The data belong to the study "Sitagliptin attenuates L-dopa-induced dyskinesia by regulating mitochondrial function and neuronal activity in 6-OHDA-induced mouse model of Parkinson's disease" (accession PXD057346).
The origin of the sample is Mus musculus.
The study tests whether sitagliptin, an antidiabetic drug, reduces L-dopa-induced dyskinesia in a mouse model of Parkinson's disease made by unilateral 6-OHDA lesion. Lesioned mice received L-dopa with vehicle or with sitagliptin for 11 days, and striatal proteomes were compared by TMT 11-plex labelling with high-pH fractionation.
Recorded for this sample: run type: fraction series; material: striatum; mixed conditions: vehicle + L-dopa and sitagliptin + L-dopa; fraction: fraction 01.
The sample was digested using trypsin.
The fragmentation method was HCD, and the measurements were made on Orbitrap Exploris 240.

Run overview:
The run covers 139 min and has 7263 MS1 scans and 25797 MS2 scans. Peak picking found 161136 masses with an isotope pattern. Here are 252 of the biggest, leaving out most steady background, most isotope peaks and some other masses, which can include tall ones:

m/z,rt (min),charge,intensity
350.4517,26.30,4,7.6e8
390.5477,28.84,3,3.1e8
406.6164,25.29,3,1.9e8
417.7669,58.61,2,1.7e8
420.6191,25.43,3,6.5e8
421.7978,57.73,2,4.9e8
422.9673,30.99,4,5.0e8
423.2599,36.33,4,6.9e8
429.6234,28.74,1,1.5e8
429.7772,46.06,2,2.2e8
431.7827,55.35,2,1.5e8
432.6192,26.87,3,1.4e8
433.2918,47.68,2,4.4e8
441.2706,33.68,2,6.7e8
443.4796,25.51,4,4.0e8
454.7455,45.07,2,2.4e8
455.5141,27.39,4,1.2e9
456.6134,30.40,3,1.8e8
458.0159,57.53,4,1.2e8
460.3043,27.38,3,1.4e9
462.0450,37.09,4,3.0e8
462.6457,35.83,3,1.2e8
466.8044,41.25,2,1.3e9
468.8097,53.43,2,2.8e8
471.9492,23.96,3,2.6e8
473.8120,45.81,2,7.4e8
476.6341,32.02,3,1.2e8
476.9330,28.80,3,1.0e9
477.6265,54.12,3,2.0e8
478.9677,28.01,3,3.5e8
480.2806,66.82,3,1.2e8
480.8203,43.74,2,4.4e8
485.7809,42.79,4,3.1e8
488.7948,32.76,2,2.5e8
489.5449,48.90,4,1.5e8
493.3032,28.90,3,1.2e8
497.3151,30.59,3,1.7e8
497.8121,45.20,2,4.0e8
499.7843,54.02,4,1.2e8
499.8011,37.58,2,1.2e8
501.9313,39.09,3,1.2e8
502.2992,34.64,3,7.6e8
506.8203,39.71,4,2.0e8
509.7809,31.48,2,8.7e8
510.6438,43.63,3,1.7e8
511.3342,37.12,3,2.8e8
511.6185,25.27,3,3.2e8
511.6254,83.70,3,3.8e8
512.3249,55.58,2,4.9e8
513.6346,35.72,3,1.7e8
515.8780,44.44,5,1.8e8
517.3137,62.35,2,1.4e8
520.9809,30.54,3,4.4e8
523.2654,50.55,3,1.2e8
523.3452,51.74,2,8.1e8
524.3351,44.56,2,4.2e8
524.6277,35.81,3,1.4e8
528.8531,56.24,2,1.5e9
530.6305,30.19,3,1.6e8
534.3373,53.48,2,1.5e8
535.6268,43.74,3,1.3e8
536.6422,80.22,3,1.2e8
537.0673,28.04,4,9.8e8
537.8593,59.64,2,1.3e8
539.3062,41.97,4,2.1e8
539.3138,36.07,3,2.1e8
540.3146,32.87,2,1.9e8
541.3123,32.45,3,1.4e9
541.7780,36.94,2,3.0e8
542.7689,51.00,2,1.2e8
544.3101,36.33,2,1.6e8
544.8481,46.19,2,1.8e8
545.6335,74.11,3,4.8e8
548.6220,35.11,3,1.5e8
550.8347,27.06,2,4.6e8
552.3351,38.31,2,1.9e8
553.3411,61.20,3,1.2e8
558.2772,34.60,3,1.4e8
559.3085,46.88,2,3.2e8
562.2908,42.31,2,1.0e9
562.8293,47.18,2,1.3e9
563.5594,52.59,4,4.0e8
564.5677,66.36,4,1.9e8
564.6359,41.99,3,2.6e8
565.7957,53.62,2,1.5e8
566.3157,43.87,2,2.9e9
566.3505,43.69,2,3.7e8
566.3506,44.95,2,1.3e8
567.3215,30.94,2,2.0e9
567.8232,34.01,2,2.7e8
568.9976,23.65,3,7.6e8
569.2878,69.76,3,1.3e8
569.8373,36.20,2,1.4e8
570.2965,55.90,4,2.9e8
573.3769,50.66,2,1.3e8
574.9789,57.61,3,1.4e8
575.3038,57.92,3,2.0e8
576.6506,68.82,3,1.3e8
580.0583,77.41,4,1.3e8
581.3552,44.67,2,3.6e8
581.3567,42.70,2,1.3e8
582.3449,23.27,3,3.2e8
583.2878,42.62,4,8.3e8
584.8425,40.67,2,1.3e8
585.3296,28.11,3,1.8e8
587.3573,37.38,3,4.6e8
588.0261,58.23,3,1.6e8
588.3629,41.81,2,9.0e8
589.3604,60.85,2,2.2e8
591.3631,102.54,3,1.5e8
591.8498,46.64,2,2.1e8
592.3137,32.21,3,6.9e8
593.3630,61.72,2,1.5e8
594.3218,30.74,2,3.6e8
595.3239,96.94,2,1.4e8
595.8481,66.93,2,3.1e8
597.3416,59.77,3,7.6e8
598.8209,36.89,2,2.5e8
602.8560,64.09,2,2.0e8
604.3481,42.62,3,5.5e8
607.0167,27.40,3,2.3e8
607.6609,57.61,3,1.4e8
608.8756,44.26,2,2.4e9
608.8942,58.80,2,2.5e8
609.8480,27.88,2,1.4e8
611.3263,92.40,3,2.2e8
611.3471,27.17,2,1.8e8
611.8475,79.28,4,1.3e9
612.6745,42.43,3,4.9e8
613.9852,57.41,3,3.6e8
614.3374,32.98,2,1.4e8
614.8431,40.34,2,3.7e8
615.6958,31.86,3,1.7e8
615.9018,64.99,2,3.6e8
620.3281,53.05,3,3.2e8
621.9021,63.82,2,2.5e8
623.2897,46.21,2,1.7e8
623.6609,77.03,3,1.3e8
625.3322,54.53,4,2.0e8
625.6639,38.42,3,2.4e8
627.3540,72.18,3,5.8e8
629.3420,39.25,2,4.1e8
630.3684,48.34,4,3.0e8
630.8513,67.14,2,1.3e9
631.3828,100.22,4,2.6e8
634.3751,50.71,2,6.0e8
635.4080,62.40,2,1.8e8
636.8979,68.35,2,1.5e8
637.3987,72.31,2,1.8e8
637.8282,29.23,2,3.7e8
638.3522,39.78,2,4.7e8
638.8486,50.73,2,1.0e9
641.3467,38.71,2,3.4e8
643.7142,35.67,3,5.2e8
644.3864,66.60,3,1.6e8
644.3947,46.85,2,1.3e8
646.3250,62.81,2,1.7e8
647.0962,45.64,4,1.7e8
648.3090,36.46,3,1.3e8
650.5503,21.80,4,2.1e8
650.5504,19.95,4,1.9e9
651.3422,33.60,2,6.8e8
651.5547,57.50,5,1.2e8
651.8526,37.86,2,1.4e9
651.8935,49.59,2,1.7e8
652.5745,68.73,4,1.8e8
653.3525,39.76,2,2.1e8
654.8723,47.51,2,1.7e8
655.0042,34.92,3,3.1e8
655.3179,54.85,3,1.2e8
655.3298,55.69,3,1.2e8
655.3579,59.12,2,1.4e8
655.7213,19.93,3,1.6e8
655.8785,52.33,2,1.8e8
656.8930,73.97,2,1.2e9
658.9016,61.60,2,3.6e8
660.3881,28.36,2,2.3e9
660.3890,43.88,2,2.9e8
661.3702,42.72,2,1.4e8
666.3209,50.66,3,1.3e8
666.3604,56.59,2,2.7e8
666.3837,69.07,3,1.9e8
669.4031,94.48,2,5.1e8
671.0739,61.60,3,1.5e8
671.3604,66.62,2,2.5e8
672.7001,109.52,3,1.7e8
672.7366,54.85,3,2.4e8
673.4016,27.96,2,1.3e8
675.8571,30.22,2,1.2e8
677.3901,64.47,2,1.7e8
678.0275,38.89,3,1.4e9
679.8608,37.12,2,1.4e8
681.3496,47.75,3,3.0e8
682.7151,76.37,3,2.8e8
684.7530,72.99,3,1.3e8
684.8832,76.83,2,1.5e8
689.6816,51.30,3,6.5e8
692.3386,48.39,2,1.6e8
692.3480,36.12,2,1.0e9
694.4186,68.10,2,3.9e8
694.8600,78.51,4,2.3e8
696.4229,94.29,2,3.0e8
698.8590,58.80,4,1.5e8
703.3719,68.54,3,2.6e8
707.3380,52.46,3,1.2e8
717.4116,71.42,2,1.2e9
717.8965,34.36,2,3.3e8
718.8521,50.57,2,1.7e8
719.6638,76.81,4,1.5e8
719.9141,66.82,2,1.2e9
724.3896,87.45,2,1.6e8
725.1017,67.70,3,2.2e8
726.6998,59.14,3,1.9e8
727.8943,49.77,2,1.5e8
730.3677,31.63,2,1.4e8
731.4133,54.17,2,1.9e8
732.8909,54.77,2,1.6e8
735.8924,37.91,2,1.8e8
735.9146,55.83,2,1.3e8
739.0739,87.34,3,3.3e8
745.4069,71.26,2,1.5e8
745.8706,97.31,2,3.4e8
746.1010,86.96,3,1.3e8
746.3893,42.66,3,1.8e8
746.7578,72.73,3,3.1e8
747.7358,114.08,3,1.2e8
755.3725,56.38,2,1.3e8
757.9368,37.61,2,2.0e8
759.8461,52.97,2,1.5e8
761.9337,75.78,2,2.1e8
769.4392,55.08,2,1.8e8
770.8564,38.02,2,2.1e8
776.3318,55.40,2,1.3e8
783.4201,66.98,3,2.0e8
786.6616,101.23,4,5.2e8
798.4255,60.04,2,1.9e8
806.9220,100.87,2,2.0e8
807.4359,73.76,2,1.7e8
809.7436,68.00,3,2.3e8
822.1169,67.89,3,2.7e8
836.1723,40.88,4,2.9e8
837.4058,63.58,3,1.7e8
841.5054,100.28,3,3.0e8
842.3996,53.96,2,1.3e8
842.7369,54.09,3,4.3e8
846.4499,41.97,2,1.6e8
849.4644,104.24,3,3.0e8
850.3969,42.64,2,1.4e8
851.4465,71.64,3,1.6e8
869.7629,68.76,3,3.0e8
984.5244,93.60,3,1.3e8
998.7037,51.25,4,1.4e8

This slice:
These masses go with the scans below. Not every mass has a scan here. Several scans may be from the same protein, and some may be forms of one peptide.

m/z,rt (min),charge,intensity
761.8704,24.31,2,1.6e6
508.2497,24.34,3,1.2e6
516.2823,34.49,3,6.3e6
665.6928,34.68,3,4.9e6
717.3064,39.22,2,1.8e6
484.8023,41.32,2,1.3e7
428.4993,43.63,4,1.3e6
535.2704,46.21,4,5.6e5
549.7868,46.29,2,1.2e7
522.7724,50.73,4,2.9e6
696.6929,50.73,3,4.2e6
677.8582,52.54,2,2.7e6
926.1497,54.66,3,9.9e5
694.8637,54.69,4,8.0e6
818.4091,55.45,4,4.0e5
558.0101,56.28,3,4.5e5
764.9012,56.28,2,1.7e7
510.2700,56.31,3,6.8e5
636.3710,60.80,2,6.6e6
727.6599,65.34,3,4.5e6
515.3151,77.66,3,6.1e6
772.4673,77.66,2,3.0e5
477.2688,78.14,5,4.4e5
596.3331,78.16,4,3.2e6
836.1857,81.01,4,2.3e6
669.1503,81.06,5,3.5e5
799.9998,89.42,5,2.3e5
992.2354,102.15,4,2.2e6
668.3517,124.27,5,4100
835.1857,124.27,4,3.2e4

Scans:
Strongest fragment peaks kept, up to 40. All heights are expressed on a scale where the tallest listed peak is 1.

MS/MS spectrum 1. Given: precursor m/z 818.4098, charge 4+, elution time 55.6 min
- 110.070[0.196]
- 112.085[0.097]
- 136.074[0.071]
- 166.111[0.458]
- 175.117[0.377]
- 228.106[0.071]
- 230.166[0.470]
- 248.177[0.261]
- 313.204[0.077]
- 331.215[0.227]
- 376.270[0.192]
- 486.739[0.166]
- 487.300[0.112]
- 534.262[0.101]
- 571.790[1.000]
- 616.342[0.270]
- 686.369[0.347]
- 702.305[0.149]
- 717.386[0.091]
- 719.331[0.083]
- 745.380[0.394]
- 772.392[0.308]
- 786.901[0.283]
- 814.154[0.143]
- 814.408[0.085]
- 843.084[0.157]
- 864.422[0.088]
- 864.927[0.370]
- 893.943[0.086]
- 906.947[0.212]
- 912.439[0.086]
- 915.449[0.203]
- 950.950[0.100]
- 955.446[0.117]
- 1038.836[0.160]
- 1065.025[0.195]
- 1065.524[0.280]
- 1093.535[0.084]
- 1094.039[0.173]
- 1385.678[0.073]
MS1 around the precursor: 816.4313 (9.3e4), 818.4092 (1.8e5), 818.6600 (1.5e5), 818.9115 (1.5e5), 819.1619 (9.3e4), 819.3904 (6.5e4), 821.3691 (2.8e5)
Top candidate: [TMT6plex]-SGLEEPGK[TMT6plex]DGDGQTLAN[Deamidated]GLGPVGESN[Deamidated]RR
Match probability: 0.90
Source protein: Liprin-alpha-3 (Ppfia3, P60469)
Annotated peaks: 571.790 = y11++; 230.166 = cleaved tag; 166.111 = y2++; 745.380 = b5; 175.117 = y1; 864.927 = b13++; 686.369 = b9++; 772.392 = b11++; 1065.524 = b17++ isotope; 616.342 = b4; 331.215 = y2; 906.947 = b14-NH3++; 915.449 = y8; 1065.025 = b17++; 1094.039 = b18++ isotope; 486.739 = y9++; 702.305 = y6-NH3; 814.154 = parent-NH3++++; 955.446 = y9-NH3; 487.300 = b3; 112.085 = imm(R-NH3); 717.386 = a5; 864.422 = y17++; 814.408 = parent-NH3++++ isotope; 1093.535 = b18++; 719.331 = y6; 313.204 = y2-H2O

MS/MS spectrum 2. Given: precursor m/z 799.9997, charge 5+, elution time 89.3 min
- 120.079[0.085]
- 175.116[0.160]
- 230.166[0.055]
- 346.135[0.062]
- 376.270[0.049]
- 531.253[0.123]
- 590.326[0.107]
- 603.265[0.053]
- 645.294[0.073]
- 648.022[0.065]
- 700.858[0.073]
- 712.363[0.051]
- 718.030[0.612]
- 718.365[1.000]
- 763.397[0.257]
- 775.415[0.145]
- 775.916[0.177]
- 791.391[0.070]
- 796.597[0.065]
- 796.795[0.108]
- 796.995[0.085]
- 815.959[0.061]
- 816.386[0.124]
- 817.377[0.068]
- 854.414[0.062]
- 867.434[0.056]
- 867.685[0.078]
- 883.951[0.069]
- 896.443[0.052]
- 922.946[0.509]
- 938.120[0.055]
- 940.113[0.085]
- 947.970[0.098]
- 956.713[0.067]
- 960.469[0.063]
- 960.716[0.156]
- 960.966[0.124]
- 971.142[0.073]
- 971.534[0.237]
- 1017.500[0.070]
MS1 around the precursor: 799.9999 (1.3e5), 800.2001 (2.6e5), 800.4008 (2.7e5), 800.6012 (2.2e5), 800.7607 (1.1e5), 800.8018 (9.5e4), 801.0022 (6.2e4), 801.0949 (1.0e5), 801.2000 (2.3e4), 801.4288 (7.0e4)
Top candidate: [TMT6plex]-ADDNATIRVTNLSEDTRETDLQELFRPFGSISR
Match probability: 0.90
Source protein: Eukaryotic translation initiation factor 3 subunit G (Eif3g, Q9Z1D1)
Annotated peaks: 718.365 = y18+++ isotope; 718.030 = y18+++; 922.946 = b15++; 763.397 = y7; 775.916 = y13++ isotope; 175.116 = y1; 775.415 = y13++; 816.386 = b20+++; 531.253 = b3; 796.795 = parent-NH3^5 isotope; 590.326 = y10++; 947.970 = y16++; 120.079 = imm(F); 796.995 = parent-NH3^5 2nd isotope; 645.294 = b4; 700.858 = b11++; 1017.500 = y17-NH3++; 817.377 = b6; 796.597 = parent-NH3^5; 230.166 = cleaved tag

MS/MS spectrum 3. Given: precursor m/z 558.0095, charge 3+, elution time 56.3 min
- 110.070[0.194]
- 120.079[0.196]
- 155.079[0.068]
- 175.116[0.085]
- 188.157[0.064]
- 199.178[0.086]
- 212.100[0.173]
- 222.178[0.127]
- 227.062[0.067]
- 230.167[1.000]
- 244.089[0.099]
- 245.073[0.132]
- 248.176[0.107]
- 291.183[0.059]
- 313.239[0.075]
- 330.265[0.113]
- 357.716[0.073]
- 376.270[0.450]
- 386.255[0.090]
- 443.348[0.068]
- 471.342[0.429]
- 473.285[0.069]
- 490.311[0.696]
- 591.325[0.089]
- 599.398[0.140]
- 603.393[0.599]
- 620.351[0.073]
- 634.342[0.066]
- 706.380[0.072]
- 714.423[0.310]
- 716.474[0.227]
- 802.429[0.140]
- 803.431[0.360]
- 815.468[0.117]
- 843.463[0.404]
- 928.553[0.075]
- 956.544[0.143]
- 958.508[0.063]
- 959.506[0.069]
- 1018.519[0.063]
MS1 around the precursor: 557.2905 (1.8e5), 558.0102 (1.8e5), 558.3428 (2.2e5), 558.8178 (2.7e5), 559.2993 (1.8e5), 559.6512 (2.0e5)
Top candidate: K[TMT6plex]LQDELLLNK[TMT6plex]
Match probability: 0.98
Source protein: Liprin-alpha-3 (Ppfia3, P60469)
Annotated peaks: 230.167 = cleaved tag; 490.311 = y2; 603.393 = y3; 376.270 = y1; 471.342 = b2; 843.463 = b5; 714.423 = b4; 716.474 = y4; 956.544 = b6; 599.398 = b3; 245.073 = int(DE); 815.468 = a5; 330.265 = a1; 244.089 = int(QD); 928.553 = a6; 357.716 = b4++; 473.285 = y2-NH3; 443.348 = a2; 227.062 = int(DE-H2O)

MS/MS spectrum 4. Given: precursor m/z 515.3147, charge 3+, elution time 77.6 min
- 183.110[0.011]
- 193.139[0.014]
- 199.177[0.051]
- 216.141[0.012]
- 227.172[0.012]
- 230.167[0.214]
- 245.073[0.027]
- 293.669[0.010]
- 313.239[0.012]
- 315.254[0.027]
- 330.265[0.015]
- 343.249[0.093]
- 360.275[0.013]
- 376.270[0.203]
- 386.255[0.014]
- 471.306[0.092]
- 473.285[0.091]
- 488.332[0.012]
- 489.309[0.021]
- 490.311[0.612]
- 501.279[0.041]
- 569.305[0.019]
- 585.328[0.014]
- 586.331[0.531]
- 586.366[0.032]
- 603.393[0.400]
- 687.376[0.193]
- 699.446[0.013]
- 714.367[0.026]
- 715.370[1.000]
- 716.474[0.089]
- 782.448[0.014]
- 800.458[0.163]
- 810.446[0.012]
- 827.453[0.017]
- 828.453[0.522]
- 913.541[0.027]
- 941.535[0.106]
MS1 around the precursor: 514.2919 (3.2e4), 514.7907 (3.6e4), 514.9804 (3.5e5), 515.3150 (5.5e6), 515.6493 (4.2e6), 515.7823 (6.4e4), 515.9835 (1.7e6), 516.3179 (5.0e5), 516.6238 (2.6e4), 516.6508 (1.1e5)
Against scan 3, the neutral mass is about 128.08 Da lighter. The peaks in common include that scan's y1, y2, y3 and y4. Shifted by that mass: that scan's b2 to 343.249 (b1 here), b3 to 471.306 (b2 here), b4 to 586.331 (b3 here), b5 to 715.370 (b4 here), b6 to 828.453 (b5 here).
Top candidate: [TMT6plex]-LQDELLLNK[TMT6plex]
Match probability: 0.99
Source protein: Liprin-alpha-3 (Ppfia3, P60469)
Annotated peaks: 715.370 = b4; 490.311 = y2; 586.331 = b3; 828.453 = b5; 603.393 = y3; 230.167 = cleaved tag; 376.270 = y1; 687.376 = a4; 800.458 = a5; 941.535 = b6; 343.249 = b1; 471.306 = b2; 473.285 = y2-NH3; 716.474 = y4; 199.177 = int(LL-CO); 586.366 = y3-NH3; 315.254 = a1; 913.541 = a6; 245.073 = int(DE); 569.305 = b3-NH3; 699.446 = y4-NH3; 227.172 = int(LL); 810.446 = b5-H2O

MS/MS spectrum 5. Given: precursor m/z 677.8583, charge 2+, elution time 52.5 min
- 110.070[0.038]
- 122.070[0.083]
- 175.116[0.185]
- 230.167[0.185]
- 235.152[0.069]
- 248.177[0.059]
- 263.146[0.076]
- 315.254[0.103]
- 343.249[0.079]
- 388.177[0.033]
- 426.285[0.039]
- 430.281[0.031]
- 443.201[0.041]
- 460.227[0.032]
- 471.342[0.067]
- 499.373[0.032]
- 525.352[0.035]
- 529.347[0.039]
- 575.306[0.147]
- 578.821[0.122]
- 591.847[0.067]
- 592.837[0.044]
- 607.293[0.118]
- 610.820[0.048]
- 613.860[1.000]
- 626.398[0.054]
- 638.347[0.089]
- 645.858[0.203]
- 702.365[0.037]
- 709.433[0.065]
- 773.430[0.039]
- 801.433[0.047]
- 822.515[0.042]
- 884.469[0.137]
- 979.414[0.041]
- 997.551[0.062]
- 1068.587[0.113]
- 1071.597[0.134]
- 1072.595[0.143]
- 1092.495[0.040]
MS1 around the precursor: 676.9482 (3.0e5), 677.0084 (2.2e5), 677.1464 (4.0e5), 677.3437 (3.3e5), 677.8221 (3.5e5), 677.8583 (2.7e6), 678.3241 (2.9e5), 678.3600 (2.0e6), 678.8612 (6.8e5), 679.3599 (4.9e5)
Top candidate: [TMT6plex]-LM[Oxidation]VTM[Oxidation]LTER
Match probability: 0.90
Source protein: Liprin-alpha-3 (Ppfia3, P60469)
Annotated peaks: 175.116 = y1; 315.254 = a1; 343.249 = b1; 388.177 = y3-NH3

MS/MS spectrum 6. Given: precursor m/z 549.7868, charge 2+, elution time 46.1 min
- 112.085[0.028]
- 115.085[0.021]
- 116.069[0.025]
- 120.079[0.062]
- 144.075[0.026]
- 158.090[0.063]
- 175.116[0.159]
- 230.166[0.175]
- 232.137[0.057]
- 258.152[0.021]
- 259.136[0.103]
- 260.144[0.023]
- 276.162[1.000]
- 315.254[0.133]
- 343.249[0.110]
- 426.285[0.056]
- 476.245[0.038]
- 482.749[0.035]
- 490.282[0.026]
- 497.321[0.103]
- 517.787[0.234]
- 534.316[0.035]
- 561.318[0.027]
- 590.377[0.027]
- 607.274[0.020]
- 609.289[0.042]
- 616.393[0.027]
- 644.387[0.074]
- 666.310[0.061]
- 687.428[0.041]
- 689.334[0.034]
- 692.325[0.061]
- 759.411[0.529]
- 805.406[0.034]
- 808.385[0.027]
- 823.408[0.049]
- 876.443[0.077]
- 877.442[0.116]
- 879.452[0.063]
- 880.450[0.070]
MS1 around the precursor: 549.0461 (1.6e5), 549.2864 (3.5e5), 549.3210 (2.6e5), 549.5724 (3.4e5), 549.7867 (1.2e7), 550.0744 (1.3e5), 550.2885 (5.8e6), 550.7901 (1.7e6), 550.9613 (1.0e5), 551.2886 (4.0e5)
Top candidate: [TMT6plex]-LM[Oxidation]AFDTR
Match probability: 0.99
Source protein: Guanine nucleotide-binding protein subunit alpha-13 (Gna13, P27601)
Annotated peaks: 276.162 = y2; 759.411 = b5-CH4SO; 517.787 = parent-CH4SO++; 230.166 = cleaved tag; 175.116 = y1; 315.254 = a1; 343.249 = b1; 497.321 = b3-CH4SO; 259.136 = y2-NH3; 644.387 = b4-CH4SO; 158.090 = y1-NH3; 120.079 = imm(F); 692.325 = y6-CH4SO; 426.285 = b2-CH4SO; 823.408 = b5; 609.289 = y5; 805.406 = b5-H2O; 112.085 = imm(R-NH3); 561.318 = b3; 490.282 = b2; 258.152 = y2-H2O

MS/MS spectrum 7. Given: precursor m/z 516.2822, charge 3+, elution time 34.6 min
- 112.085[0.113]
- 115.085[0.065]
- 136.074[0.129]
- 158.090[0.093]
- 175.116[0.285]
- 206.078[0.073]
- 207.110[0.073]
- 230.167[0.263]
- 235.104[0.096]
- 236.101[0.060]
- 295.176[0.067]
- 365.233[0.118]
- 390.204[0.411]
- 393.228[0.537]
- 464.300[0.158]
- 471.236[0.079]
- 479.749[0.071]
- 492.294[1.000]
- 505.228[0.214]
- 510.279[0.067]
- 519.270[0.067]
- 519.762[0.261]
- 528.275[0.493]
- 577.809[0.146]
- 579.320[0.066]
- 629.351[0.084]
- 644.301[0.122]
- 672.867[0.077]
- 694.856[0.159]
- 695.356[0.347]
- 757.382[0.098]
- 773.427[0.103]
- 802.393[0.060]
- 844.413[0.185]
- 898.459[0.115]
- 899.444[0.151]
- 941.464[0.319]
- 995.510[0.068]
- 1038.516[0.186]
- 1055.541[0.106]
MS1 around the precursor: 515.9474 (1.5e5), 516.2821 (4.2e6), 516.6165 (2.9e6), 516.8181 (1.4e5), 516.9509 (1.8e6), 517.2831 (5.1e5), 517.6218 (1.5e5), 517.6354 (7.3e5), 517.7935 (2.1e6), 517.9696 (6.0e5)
Top candidate: [TMT6plex]-YVPPSLRDGASR
Match probability: 0.99
Source protein: Eukaryotic translation initiation factor 3 subunit G (Eif3g, Q9Z1D1)
Annotated peaks: 492.294 = b2; 393.228 = b1; 528.275 = y10++; 390.204 = y4; 941.464 = y9-NH3; 175.116 = y1; 230.167 = cleaved tag; 519.762 = y10-NH3++; 505.228 = y5; 1038.516 = y10-NH3; 844.413 = y8-NH3; 464.300 = a2; 577.809 = y11++; 136.074 = imm(Y); 644.301 = y6-NH3; 365.233 = a1; 112.085 = imm(R-NH3); 1055.541 = y10; 773.427 = b5; 757.382 = y7-NH3; 158.090 = y1-NH3; 471.236 = y9-NH3++; 479.749 = y9++; 519.270 = y10-H2O++; 510.279 = parent-H2O+++; 579.320 = b8++

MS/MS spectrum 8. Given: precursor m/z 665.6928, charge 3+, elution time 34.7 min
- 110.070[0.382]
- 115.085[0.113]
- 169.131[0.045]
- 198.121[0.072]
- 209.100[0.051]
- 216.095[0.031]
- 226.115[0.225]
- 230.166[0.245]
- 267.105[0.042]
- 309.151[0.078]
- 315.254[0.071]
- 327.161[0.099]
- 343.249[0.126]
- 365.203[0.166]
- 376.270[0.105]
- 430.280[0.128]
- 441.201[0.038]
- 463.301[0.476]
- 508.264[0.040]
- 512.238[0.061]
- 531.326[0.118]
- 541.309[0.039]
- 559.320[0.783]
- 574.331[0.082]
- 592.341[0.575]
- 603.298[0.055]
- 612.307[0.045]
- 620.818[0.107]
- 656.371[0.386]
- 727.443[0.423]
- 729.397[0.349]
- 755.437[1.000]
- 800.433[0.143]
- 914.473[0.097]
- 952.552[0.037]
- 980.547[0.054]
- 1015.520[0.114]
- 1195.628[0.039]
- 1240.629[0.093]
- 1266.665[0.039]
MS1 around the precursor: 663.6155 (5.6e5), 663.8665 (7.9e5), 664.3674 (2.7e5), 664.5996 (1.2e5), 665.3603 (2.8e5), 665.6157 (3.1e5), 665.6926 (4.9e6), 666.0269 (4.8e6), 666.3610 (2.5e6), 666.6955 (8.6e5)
Top candidate: [TMT6plex]-LSEPVPQTNAHESK[TMT6plex]
Match probability: 0.99
Source protein: 1-phosphatidylinositol 4,5-bisphosphate phosphodiesterase gamma-1 (Plcg1, Q62077)
Annotated peaks: 755.437 = b5; 559.320 = b3; 592.341 = y3; 463.301 = y2; 727.443 = a5; 656.371 = b4; 110.070 = imm(H); 729.397 = y4; 230.166 = cleaved tag; 226.115 = int(PQ); 365.203 = y4++; 800.433 = y5; 430.280 = b2; 343.249 = b1; 531.326 = a3; 1015.520 = y7; 620.818 = y9++; 376.270 = y1; 327.161 = int(PQT); 914.473 = y6; 1240.629 = y9; 574.331 = y3-H2O; 309.151 = int(PQT-H2O); 198.121 = int(PQ-CO); 315.254 = a1; 512.238 = int(PQTNA); 980.547 = b7; 209.100 = int(AH); 612.307 = y9-NH3++; 267.105 = int(HE); 508.264 = y7++; 1266.665 = b10; 541.309 = b3-H2O; 1195.628 = b9; 441.201 = int(PQTN); 952.552 = a7; 216.095 = int(TN)

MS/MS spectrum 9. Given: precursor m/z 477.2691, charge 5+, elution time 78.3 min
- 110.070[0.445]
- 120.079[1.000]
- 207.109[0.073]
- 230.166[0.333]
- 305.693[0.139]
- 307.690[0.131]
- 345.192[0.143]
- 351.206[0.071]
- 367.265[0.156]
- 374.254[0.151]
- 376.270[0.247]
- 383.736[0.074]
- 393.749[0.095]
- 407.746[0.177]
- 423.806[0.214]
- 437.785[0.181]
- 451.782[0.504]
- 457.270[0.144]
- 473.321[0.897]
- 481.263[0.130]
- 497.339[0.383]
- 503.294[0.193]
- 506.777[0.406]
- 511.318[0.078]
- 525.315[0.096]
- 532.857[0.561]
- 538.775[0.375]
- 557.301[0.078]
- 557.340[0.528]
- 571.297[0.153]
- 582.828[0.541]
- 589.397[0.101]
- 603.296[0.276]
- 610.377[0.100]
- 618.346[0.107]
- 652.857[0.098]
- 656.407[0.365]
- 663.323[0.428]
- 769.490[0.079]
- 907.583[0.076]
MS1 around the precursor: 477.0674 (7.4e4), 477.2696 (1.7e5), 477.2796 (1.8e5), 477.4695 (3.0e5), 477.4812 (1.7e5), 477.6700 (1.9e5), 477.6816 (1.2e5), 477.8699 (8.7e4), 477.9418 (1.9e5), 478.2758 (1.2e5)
Top candidate: [TMT6plex]-DLSK[TMT6plex]FDASFFGVHPK[TMT6plex]
Match probability: 0.99
Source protein: Fatty acid synthase (Fasn, P19096)
Annotated peaks: 120.079 = imm(F); 473.321 = y2; 582.828 = b6++; 451.782 = b4++; 110.070 = imm(H); 230.166 = cleaved tag; 376.270 = y1; 457.270 = y6++; 345.192 = b1; 305.693 = y3++; 618.346 = b7++; 610.377 = y3; 652.857 = b8-H2O++; 525.315 = b5++; 383.736 = y5++

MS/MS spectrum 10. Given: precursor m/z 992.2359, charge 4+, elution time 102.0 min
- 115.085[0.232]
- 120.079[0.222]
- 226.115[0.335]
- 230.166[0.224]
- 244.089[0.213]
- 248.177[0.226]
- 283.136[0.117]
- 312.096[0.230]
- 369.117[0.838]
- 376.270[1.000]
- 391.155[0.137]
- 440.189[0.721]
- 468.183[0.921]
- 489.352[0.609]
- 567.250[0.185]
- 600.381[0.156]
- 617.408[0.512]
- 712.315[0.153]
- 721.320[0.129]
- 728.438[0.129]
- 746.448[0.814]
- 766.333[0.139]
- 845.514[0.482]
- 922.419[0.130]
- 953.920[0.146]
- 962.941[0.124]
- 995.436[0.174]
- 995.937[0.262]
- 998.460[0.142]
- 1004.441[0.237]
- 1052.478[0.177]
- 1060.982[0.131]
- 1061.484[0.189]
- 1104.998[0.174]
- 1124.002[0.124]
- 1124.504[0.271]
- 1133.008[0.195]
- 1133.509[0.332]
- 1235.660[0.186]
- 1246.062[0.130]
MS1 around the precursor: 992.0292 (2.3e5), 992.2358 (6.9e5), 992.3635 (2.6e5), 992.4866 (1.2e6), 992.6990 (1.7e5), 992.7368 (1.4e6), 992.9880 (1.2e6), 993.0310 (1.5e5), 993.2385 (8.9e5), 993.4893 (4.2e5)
Top candidate: [TMT6plex]-C[Carbamidomethyl]PAGVVPAC[Carbamidomethyl]HN[Ammonia-loss]SEDTVTISGPQAAVNEFVEQLK[TMT6plex]
Match probability: 0.30
Alternative assignments: another sequence or form (0.70)
Source protein: Fatty acid synthase (Fasn, P19096), if the peptide is right
Annotated peaks: 376.270 = y1; 746.448 = y4; 489.352 = y2; 617.408 = y3; 845.514 = y5; 226.115 = int(PQ); 1133.509 = b20++ isotope; 1124.504 = b20-NH3++; 995.937 = b17-NH3++; 1004.441 = b17++; 230.166 = cleaved tag; 120.079 = imm(F); 244.089 = int(NE); 1133.008 = b20++; 1061.484 = b18++ isotope; 1235.660 = y8; 1052.478 = b18-NH3++; 995.436 = b17-H2O++; 600.381 = y3-NH3; 953.920 = b16++; 391.155 = int(NEF); 1060.982 = b18++; 728.438 = y4-H2O; 1124.002 = b20-H2O++; 283.136 = int(GPQ)

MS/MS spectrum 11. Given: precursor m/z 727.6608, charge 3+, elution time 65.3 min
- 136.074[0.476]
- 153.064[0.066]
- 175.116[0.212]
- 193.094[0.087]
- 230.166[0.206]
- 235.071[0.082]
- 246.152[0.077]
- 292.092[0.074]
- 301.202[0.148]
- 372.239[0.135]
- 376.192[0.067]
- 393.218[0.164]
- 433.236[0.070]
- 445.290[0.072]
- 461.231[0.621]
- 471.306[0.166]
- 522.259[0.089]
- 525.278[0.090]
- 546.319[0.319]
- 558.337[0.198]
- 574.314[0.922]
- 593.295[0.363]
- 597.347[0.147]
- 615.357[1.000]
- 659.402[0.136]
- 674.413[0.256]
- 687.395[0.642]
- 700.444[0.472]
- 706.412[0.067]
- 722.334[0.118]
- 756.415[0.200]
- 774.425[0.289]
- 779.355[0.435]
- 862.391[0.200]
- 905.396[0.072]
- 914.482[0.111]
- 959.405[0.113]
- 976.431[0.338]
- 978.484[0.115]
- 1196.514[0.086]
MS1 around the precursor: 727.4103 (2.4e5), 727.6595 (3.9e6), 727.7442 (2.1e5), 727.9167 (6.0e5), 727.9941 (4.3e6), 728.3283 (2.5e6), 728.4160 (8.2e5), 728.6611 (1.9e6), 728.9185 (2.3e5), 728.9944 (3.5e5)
Top candidate: [TMT6plex]-AC[Carbamidomethyl]LISM[Oxidation]GYNM[Oxidation]GEAEFAR
Match probability: 0.99
Source protein: F-actin cross-linking protein (Actn1, A1BN54)
Annotated peaks: 574.314 = b3; 687.395 = b4; 461.231 = b2; 136.074 = imm(Y); 779.355 = y7; 593.295 = y5; 976.431 = y9-CH4SO; 546.319 = a3; 774.425 = b5; 175.116 = y1; 230.166 = cleaved tag; 862.391 = y8-CH4SO; 756.415 = b5-H2O; 393.218 = y3; 301.202 = b1; 659.402 = a4; 722.334 = y6; 978.484 = b7; 914.482 = b7-CH4SO; 522.259 = y4; 1196.514 = y11-CH4SO; 235.071 = int(SM[Oxidation]); 246.152 = y2; 292.092 = int(SM[Oxidation]G); 433.236 = a2; 376.192 = y3-NH3

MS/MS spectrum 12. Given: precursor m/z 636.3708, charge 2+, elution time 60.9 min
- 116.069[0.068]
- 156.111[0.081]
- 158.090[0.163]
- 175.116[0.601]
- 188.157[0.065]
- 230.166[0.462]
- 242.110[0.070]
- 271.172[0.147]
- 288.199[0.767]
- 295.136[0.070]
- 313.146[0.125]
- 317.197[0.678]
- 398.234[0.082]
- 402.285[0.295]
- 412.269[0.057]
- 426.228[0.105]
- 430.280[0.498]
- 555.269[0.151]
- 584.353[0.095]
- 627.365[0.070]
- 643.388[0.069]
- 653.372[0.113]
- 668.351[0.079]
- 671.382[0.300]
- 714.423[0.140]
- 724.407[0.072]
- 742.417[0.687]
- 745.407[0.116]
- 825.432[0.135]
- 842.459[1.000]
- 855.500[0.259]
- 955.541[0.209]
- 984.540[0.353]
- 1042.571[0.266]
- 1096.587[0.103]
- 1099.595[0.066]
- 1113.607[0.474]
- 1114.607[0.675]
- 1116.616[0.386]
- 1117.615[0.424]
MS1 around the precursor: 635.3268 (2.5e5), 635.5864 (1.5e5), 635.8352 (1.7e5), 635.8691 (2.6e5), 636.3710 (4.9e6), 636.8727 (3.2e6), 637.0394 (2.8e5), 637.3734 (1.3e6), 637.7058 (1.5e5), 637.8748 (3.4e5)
Top candidate: [TMT6plex]-SLPGSALELR
Match probability: 0.99
Source protein: Liprin-alpha-3 (Ppfia3, P60469)
Annotated peaks: 842.459 = y8; 288.199 = y2; 742.417 = b6; 317.197 = b1; 175.116 = y1; 430.280 = b2; 230.166 = cleaved tag; 984.540 = b8; 671.382 = b5; 402.285 = a2; 855.500 = b7; 955.541 = y9; 158.090 = y1-NH3; 555.269 = int(PGSALE); 271.172 = y2-NH3; 714.423 = a6; 825.432 = y8-NH3; 313.146 = int(PGSA); 745.407 = y7; 653.372 = b5-H2O; 426.228 = int(PGSAL); 584.353 = b4; 724.407 = b6-H2O; 627.365 = parent-H2O++; 242.110 = int(PGS); 643.388 = a5; 412.269 = b2-H2O

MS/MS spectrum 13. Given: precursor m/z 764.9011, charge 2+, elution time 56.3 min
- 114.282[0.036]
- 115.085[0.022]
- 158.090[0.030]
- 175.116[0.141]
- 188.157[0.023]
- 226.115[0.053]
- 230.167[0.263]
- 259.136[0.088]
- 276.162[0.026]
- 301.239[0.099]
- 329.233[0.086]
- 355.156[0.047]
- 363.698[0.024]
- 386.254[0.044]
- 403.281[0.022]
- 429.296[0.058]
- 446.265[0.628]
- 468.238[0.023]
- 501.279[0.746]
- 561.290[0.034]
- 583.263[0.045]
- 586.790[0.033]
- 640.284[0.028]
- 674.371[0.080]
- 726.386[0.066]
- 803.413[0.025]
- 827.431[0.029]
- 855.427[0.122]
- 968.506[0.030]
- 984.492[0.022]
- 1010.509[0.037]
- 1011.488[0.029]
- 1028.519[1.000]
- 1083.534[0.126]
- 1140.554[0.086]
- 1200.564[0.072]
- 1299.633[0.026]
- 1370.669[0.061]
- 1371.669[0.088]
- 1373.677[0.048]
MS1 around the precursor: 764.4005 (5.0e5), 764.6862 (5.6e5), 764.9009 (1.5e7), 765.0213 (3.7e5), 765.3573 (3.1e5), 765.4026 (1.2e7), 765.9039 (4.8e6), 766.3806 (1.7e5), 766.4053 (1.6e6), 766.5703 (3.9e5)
Top candidate: [TMT6plex]-VGDPQELN[Deamidated]GITR
Match probability: 0.99
Source protein: Fatty acid synthase (Fasn, P19096)
Annotated peaks: 1028.519 = y9; 501.279 = b3; 446.265 = y4; 230.167 = cleaved tag; 175.116 = y1; 1083.534 = b8; 855.427 = b6; 301.239 = a1; 259.136 = y2-NH3; 1140.554 = b9; 329.233 = b1; 674.371 = y6; 1200.564 = y11; 726.386 = b5; 226.115 = int(PQ); 355.156 = int(PQE); 583.263 = int(PQELN[Deamidated]); 386.254 = b2; 1010.509 = y9-H2O; 561.290 = y5; 158.090 = y1-NH3; 968.506 = b7; 827.431 = a6; 1011.488 = y9-NH3; 640.284 = int(PQELN[Deamidated]G); 276.162 = y2; 803.413 = y7; 468.238 = int(PQEL)

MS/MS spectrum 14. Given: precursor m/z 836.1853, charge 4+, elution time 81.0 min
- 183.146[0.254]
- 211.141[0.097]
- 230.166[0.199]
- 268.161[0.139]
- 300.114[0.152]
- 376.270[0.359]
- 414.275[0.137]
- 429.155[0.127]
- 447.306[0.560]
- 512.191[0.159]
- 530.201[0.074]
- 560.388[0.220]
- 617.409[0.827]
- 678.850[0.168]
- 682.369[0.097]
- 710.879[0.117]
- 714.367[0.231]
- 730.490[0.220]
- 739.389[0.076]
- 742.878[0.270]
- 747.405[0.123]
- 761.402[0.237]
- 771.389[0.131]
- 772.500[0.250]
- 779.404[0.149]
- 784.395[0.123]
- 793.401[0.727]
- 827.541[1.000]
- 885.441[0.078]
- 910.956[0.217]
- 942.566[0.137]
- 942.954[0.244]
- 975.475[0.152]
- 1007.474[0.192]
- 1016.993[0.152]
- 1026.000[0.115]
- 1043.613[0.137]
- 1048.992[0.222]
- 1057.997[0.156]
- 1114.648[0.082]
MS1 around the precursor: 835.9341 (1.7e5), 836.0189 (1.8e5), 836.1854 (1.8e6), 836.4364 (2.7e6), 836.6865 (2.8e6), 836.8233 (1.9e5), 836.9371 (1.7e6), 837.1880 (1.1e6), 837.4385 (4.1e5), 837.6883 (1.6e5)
Top candidate: [TMT6plex]-M[Oxidation]GPPGRESVSLAGTPSDETLATDPLGLAK[TMT6plex]
Match probability: 0.99
Source protein: Liprin-alpha-3 (Ppfia3, P60469)
Annotated peaks: 827.541 = y6; 617.409 = y4; 793.401 = b14++; 447.306 = y2; 376.270 = y1; 742.878 = b13++; 183.146 = int(PL-CO); 942.954 = b17++; 714.367 = b12++; 1048.992 = b19-H2O++; 560.388 = y3; 730.490 = y5; 230.166 = cleaved tag; 1007.474 = b18++; 678.850 = b11++; 1057.997 = b19++; 300.114 = int(PSD); 268.161 = int(PLG); 414.275 = y6++; 942.566 = y7; 1043.613 = y8; 429.155 = int(PSDE); 784.395 = b14-H2O++; 211.141 = int(PL); 1114.648 = y9; 885.441 = b16++; 530.201 = int(PSDET)

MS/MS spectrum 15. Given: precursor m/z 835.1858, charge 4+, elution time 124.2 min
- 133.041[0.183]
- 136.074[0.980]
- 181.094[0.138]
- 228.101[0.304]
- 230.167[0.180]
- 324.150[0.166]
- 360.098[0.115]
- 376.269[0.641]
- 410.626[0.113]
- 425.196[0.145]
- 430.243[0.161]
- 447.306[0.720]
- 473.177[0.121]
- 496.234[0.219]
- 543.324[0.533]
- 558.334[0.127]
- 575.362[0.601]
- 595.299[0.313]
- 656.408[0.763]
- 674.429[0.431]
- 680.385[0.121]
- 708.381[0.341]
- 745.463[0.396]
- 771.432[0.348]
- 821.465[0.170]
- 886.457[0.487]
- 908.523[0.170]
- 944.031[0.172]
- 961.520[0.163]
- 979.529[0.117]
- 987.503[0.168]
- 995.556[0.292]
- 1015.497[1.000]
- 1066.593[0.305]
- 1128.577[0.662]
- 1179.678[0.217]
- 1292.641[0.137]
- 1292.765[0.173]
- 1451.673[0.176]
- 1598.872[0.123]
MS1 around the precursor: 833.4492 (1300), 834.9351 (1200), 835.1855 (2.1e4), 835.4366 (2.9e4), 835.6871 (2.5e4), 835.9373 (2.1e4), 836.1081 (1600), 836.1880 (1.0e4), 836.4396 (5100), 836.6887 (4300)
Top candidate: [TMT6plex]-EAILN[Deamidated]DEIYC[Carbamidomethyl]PPETAVLLASYAVQAK[TMT6plex]
Match probability: 0.99
Source protein: Radixin (Rdx, P26043)
Annotated peaks: 1015.497 = b7; 136.074 = imm(Y); 656.408 = b4; 447.306 = y2; 1128.577 = b8; 376.269 = y1; 575.362 = y3; 543.324 = b3; 886.457 = b6; 674.429 = y4; 745.463 = y5; 771.432 = b5; 595.299 = int(PPETAV); 1066.593 = y8; 995.556 = y7; 496.234 = int(PPETA); 1179.678 = y9; 133.041 = imm(C(cam)); 230.167 = cleaved tag; 1451.673 = b10; 1292.765 = y10; 944.031 = y16++; 908.523 = y6; 987.503 = a7; 324.150 = int(PPE); 430.243 = b2; 425.196 = int(PPET); 558.334 = y3-NH3; 473.177 = int(LN[Deamidated]DE); 360.098 = int(N[Deamidated]DE)

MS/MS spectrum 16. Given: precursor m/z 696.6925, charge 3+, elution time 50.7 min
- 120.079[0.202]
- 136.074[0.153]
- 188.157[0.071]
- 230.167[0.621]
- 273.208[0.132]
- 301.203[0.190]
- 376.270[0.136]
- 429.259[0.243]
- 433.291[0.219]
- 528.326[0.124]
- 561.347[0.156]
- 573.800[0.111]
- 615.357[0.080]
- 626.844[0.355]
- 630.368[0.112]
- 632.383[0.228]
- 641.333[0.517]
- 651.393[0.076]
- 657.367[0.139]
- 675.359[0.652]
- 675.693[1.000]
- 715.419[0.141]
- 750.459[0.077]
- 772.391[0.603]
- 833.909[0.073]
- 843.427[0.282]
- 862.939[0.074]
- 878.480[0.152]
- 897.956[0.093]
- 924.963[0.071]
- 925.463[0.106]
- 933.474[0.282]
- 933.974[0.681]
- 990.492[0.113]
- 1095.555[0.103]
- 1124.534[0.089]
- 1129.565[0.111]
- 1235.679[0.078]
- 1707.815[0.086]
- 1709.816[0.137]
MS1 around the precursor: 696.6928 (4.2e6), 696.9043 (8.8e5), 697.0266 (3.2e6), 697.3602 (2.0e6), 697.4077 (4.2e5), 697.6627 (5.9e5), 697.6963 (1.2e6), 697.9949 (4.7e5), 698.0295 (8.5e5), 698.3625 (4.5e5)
Top candidate: [TMT6plex]-AQVEDAFRYM[Oxidation]AQGK[TMT6plex]
Match probability: 0.99
Source protein: Fatty acid synthase (Fasn, P19096)
Annotated peaks: 675.693 = parent-CH4SO+++ isotope; 675.359 = parent-CH4SO+++; 230.167 = cleaved tag; 772.391 = b5; 843.427 = b6; 429.259 = b2; 632.383 = y4; 433.291 = y2; 120.079 = imm(F); 301.203 = b1; 561.347 = y3; 136.074 = imm(Y); 878.480 = y6-CH4SO; 715.419 = y5-CH4SO; 657.367 = b4; 376.270 = y1; 273.208 = a1; 528.326 = b3; 990.492 = b7; 573.800 = b8++; 1129.565 = b8-NH3; 615.357 = y4-NH3

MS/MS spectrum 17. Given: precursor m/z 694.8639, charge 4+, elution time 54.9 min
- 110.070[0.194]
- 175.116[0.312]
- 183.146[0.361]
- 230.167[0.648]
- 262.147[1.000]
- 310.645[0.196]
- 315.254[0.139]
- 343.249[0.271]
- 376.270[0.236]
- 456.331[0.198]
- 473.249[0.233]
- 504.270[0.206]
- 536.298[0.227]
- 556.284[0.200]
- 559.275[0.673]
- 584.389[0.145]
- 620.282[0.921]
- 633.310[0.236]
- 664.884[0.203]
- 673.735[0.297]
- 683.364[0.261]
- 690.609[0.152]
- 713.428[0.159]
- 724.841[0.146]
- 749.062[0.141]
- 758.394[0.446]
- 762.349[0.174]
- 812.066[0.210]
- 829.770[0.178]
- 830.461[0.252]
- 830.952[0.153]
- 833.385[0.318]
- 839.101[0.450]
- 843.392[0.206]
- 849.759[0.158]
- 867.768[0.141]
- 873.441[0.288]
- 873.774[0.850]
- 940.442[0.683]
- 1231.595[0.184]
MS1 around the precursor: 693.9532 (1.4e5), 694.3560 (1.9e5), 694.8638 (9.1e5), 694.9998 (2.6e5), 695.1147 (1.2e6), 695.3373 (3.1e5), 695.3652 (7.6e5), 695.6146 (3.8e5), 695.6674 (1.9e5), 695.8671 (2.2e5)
Top candidate: [TMT6plex]-LIQEEK[TMT6plex]ETTEQRAEELESR
Match probability: 0.99
Source protein: Liprin-alpha-3 (Ppfia3, P60469)
Annotated peaks: 262.147 = y2; 559.275 = y9++; 230.167 = cleaved tag; 839.101 = b17+++; 758.394 = b15+++; 833.385 = y7; 175.116 = y1; 343.249 = b1; 633.310 = y5; 812.066 = y18+++; 504.270 = y4; 664.884 = b7++; 456.331 = b2; 762.349 = y6; 713.428 = b4; 690.609 = parent-NH3++++; 724.841 = y12++; 584.389 = b3; 315.254 = a1

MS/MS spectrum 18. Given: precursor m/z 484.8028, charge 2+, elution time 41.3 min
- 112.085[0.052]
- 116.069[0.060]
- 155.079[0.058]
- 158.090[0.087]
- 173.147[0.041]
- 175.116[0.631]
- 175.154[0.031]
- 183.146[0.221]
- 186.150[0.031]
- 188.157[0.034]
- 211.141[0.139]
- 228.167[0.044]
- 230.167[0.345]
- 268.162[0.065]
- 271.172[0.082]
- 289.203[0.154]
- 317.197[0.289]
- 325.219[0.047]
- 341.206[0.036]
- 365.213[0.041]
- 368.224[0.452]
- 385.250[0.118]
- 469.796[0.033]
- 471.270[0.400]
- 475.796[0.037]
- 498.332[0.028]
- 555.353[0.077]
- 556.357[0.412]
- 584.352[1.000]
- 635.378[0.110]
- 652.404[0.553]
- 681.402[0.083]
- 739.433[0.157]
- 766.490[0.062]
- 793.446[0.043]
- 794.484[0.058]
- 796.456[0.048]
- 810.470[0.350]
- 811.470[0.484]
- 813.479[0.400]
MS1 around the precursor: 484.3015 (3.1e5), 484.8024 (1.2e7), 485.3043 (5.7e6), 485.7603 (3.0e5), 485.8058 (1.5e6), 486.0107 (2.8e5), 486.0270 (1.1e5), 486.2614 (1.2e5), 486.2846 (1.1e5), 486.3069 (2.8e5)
Top candidate: [TMT6plex]-SPGLPLR
Match probability: 0.85
Alternative assignments: [TMT6plex]-SPGLPIR (0.15)
Source protein: Liprin-alpha-3 (Ppfia3, P60469) (or a close relative)
Annotated peaks (best match): 584.352 = b4; 175.116 = y1; 652.404 = y6; 368.224 = y3-NH3; 556.357 = a4; 471.270 = b3; 230.167 = cleaved tag; 317.197 = b1; 183.146 = int(LP-CO); 289.203 = a1; 211.141 = int(LP); 385.250 = y3; 635.378 = y6-NH3; 158.090 = y1-NH3; 681.402 = b5; 271.172 = y2-NH3; 555.353 = y5; 268.162 = int(PGL); 766.490 = a6; 155.079 = int(PG); 794.484 = b6; 112.085 = imm(R-NH3); 365.213 = int(PGLP); 475.796 = parent-H2O++; 498.332 = y4

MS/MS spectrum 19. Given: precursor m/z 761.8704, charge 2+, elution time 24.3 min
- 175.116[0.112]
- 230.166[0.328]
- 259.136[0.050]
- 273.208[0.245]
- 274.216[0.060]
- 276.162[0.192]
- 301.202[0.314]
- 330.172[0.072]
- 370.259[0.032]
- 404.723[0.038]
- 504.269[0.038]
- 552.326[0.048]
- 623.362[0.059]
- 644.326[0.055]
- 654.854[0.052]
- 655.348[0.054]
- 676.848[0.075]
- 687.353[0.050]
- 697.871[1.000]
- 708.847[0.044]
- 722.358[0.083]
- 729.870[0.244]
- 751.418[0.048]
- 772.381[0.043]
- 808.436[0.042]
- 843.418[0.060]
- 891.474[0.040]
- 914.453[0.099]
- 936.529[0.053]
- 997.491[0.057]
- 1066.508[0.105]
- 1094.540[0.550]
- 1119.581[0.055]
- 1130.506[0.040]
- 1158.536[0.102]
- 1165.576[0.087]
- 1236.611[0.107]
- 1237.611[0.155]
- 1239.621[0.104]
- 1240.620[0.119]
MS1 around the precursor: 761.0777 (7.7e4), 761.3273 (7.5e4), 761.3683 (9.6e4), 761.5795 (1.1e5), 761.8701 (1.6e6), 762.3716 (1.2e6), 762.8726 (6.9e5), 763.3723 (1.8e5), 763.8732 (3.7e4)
Top candidate: [TMT6plex]-APM[Oxidation]AAQGM[Oxidation]VETR
Match probability: 0.90
Source protein: Guanine nucleotide-binding protein subunit alpha-13 (Gna13, P27601)
Annotated peaks: 301.202 = b1; 273.208 = a1; 276.162 = y2; 175.116 = y1; 259.136 = y2-NH3; 504.269 = y4; 370.259 = a2

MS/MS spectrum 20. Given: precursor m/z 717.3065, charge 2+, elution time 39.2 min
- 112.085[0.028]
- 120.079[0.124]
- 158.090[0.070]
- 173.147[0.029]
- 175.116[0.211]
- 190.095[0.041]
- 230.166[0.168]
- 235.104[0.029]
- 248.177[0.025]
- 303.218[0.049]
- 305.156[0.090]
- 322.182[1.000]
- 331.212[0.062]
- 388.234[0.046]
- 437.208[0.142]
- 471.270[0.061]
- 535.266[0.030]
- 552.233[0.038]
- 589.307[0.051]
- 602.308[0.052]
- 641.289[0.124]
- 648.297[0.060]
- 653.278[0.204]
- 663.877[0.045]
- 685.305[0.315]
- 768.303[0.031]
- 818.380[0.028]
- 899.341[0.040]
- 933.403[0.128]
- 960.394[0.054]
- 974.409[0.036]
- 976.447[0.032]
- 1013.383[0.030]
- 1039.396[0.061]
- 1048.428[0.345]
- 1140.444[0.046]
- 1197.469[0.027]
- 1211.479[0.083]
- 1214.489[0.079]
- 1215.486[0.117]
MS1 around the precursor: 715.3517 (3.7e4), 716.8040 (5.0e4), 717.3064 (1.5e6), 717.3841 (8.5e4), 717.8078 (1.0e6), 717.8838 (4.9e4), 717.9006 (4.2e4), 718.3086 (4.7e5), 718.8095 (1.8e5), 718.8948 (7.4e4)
Top candidate: [TMT6plex]-TGM[Oxidation]MDTDDFR
Match probability: 0.99
Source protein: F-actin cross-linking protein (Actn1, A1BN54)
Annotated peaks: 322.182 = y2; 1048.428 = b8-CH4SO; 685.305 = parent-CH4SO++; 175.116 = y1; 653.278 = y5; 230.166 = cleaved tag; 437.208 = y3; 933.403 = b7-CH4SO; 120.079 = imm(F); 305.156 = y2-NH3; 158.090 = y1-NH3; 331.212 = b1; 471.270 = b3-CH4SO; 1039.396 = y9-CH4SO; 648.297 = b4-H2O; 602.308 = b4-CH4SO; 303.218 = a1; 388.234 = b2; 899.341 = y7; 552.233 = y4; 768.303 = y6; 535.266 = b3; 112.085 = imm(R-NH3); 818.380 = b6-CH4SO

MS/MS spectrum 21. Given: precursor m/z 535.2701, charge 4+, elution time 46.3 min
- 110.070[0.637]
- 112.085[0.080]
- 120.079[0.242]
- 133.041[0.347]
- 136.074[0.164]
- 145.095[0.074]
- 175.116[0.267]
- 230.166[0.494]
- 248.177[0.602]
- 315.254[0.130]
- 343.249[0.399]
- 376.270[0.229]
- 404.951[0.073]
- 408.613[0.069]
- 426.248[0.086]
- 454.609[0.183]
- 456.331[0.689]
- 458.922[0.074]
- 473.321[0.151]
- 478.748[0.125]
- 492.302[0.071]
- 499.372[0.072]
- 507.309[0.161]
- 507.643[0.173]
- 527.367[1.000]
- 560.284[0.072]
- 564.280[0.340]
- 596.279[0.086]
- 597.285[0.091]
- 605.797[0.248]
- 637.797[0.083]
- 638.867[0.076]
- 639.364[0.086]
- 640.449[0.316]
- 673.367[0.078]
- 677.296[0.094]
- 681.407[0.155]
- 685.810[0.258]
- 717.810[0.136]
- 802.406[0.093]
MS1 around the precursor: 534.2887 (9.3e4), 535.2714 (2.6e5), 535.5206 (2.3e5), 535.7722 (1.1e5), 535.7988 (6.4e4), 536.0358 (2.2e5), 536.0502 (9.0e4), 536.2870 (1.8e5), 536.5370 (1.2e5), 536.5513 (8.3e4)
Top candidate: [TMT6plex]-ILALC[Carbamidomethyl]M[Oxidation]GNHELYM[Oxidation]RR
Match probability: 0.90
Source protein: Radixin (Rdx, P26043) (or a close relative)
Annotated peaks: 527.367 = b3; 456.331 = b2; 110.070 = imm(H); 230.166 = cleaved tag; 343.249 = b1; 133.041 = imm(C(cam)); 564.280 = y9-CH4SO++; 640.449 = b4; 175.116 = y1; 136.074 = imm(Y); 315.254 = a1; 596.279 = y9++; 112.085 = imm(R-NH3); 499.372 = a3

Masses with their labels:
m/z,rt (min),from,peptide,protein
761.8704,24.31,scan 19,[TMT6plex]-APM[Oxidation]AAQGM[Oxidation]VETR,Gna13
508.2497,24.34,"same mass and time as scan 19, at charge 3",[TMT6plex]-APM[Oxidation]AAQGM[Oxidation]VETR,Gna13
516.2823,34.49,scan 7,[TMT6plex]-YVPPSLRDGASR,Eif3g
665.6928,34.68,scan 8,[TMT6plex]-LSEPVPQTNAHESK[TMT6plex],Plcg1
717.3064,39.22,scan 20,[TMT6plex]-TGM[Oxidation]MDTDDFR,Actn1
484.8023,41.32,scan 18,[TMT6plex]-SPGLPLR,Ppfia3 (or a close relative)
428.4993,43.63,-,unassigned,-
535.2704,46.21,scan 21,[TMT6plex]-ILALC[Carbamidomethyl]M[Oxidation]GNHELYM[Oxidation]RR,Rdx (or a close relative)
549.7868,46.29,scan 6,[TMT6plex]-LM[Oxidation]AFDTR,Gna13
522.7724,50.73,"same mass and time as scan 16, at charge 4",[TMT6plex]-AQVEDAFRYM[Oxidation]AQGK[TMT6plex],Fasn
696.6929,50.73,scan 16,[TMT6plex]-AQVEDAFRYM[Oxidation]AQGK[TMT6plex],Fasn
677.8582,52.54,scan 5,[TMT6plex]-LM[Oxidation]VTM[Oxidation]LTER,Ppfia3
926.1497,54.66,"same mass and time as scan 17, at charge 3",[TMT6plex]-LIQEEK[TMT6plex]ETTEQRAEELESR,Ppfia3
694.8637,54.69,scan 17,[TMT6plex]-LIQEEK[TMT6plex]ETTEQRAEELESR,Ppfia3
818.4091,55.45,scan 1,[TMT6plex]-SGLEEPGK[TMT6plex]DGDGQTLAN[Deamidated]GLGPVGESN[Deamidated]RR,Ppfia3
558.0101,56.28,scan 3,K[TMT6plex]LQDELLLNK[TMT6plex],Ppfia3
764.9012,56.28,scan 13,[TMT6plex]-VGDPQELN[Deamidated]GITR,Fasn
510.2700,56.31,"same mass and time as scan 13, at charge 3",[TMT6plex]-VGDPQELN[Deamidated]GITR,Fasn
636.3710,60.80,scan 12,[TMT6plex]-SLPGSALELR,Ppfia3
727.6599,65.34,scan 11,[TMT6plex]-AC[Carbamidomethyl]LISM[Oxidation]GYNM[Oxidation]GEAEFAR,Actn1
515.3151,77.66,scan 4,[TMT6plex]-LQDELLLNK[TMT6plex],Ppfia3
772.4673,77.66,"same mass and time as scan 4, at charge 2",[TMT6plex]-LQDELLLNK[TMT6plex],Ppfia3
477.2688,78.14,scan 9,[TMT6plex]-DLSK[TMT6plex]FDASFFGVHPK[TMT6plex],Fasn
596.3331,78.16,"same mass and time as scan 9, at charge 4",[TMT6plex]-DLSK[TMT6plex]FDASFFGVHPK[TMT6plex],Fasn
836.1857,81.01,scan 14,[TMT6plex]-M[Oxidation]GPPGRESVSLAGTPSDETLATDPLGLAK[TMT6plex],Ppfia3
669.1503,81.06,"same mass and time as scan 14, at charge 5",[TMT6plex]-M[Oxidation]GPPGRESVSLAGTPSDETLATDPLGLAK[TMT6plex],Ppfia3
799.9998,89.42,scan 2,[TMT6plex]-ADDNATIRVTNLSEDTRETDLQELFRPFGSISR,Eif3g
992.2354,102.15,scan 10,[TMT6plex]-C[Carbamidomethyl]PAGVVPAC[Carbamidomethyl]HN[Ammonia-loss]SEDTVTISGPQAAVNEFVEQLK[TMT6plex] (only a guess),"Fasn, if the peptide is right"
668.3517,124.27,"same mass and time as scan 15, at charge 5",[TMT6plex]-EAILN[Deamidated]DEIYC[Carbamidomethyl]PPETAVLLASYAVQAK[TMT6plex],Rdx
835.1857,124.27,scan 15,[TMT6plex]-EAILN[Deamidated]DEIYC[Carbamidomethyl]PPETAVLLASYAVQAK[TMT6plex],Rdx

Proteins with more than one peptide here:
- Scans 1, 3, 4, 5, 12, 14, 17 and 18: 8 peptides of Liprin-alpha-3 (Ppfia3, P60469). These scans cover residues 31-39, 207-234, 471-480, 508-517, 619-637, 779-807 and 1164-1170 of its 1194 residues. 1 of the peptides could also come from a close relative.
- Scans 2 and 7: 2 peptides of Eukaryotic translation initiation factor 3 subunit G (Eif3g, Q9Z1D1). These scans cover residues 213-224 and 235-267 of its 320 residues.
- Scans 6 and 19: 2 peptides of Guanine nucleotide-binding protein subunit alpha-13 (Gna13, P27601). These scans cover residues 122-140 of its 377 residues.
- Scans 9, 13 and 16: 3 peptides of Fatty acid synthase (Fasn, P19096). These scans cover residues 56-70, 299-310 and 1827-1840 of its 2504 residues. Scan 10 may belong here too.
- Scans 11 and 20: 2 peptides of F-actin cross-linking protein (Actn1, A1BN54). These scans cover residues 763-789 of its 887 residues.
- Scans 15 and 21: 2 peptides of Radixin (Rdx, P26043). These scans cover residues 108-133 and 280-294 of its 583 residues. 1 of the peptides could also come from a close relative.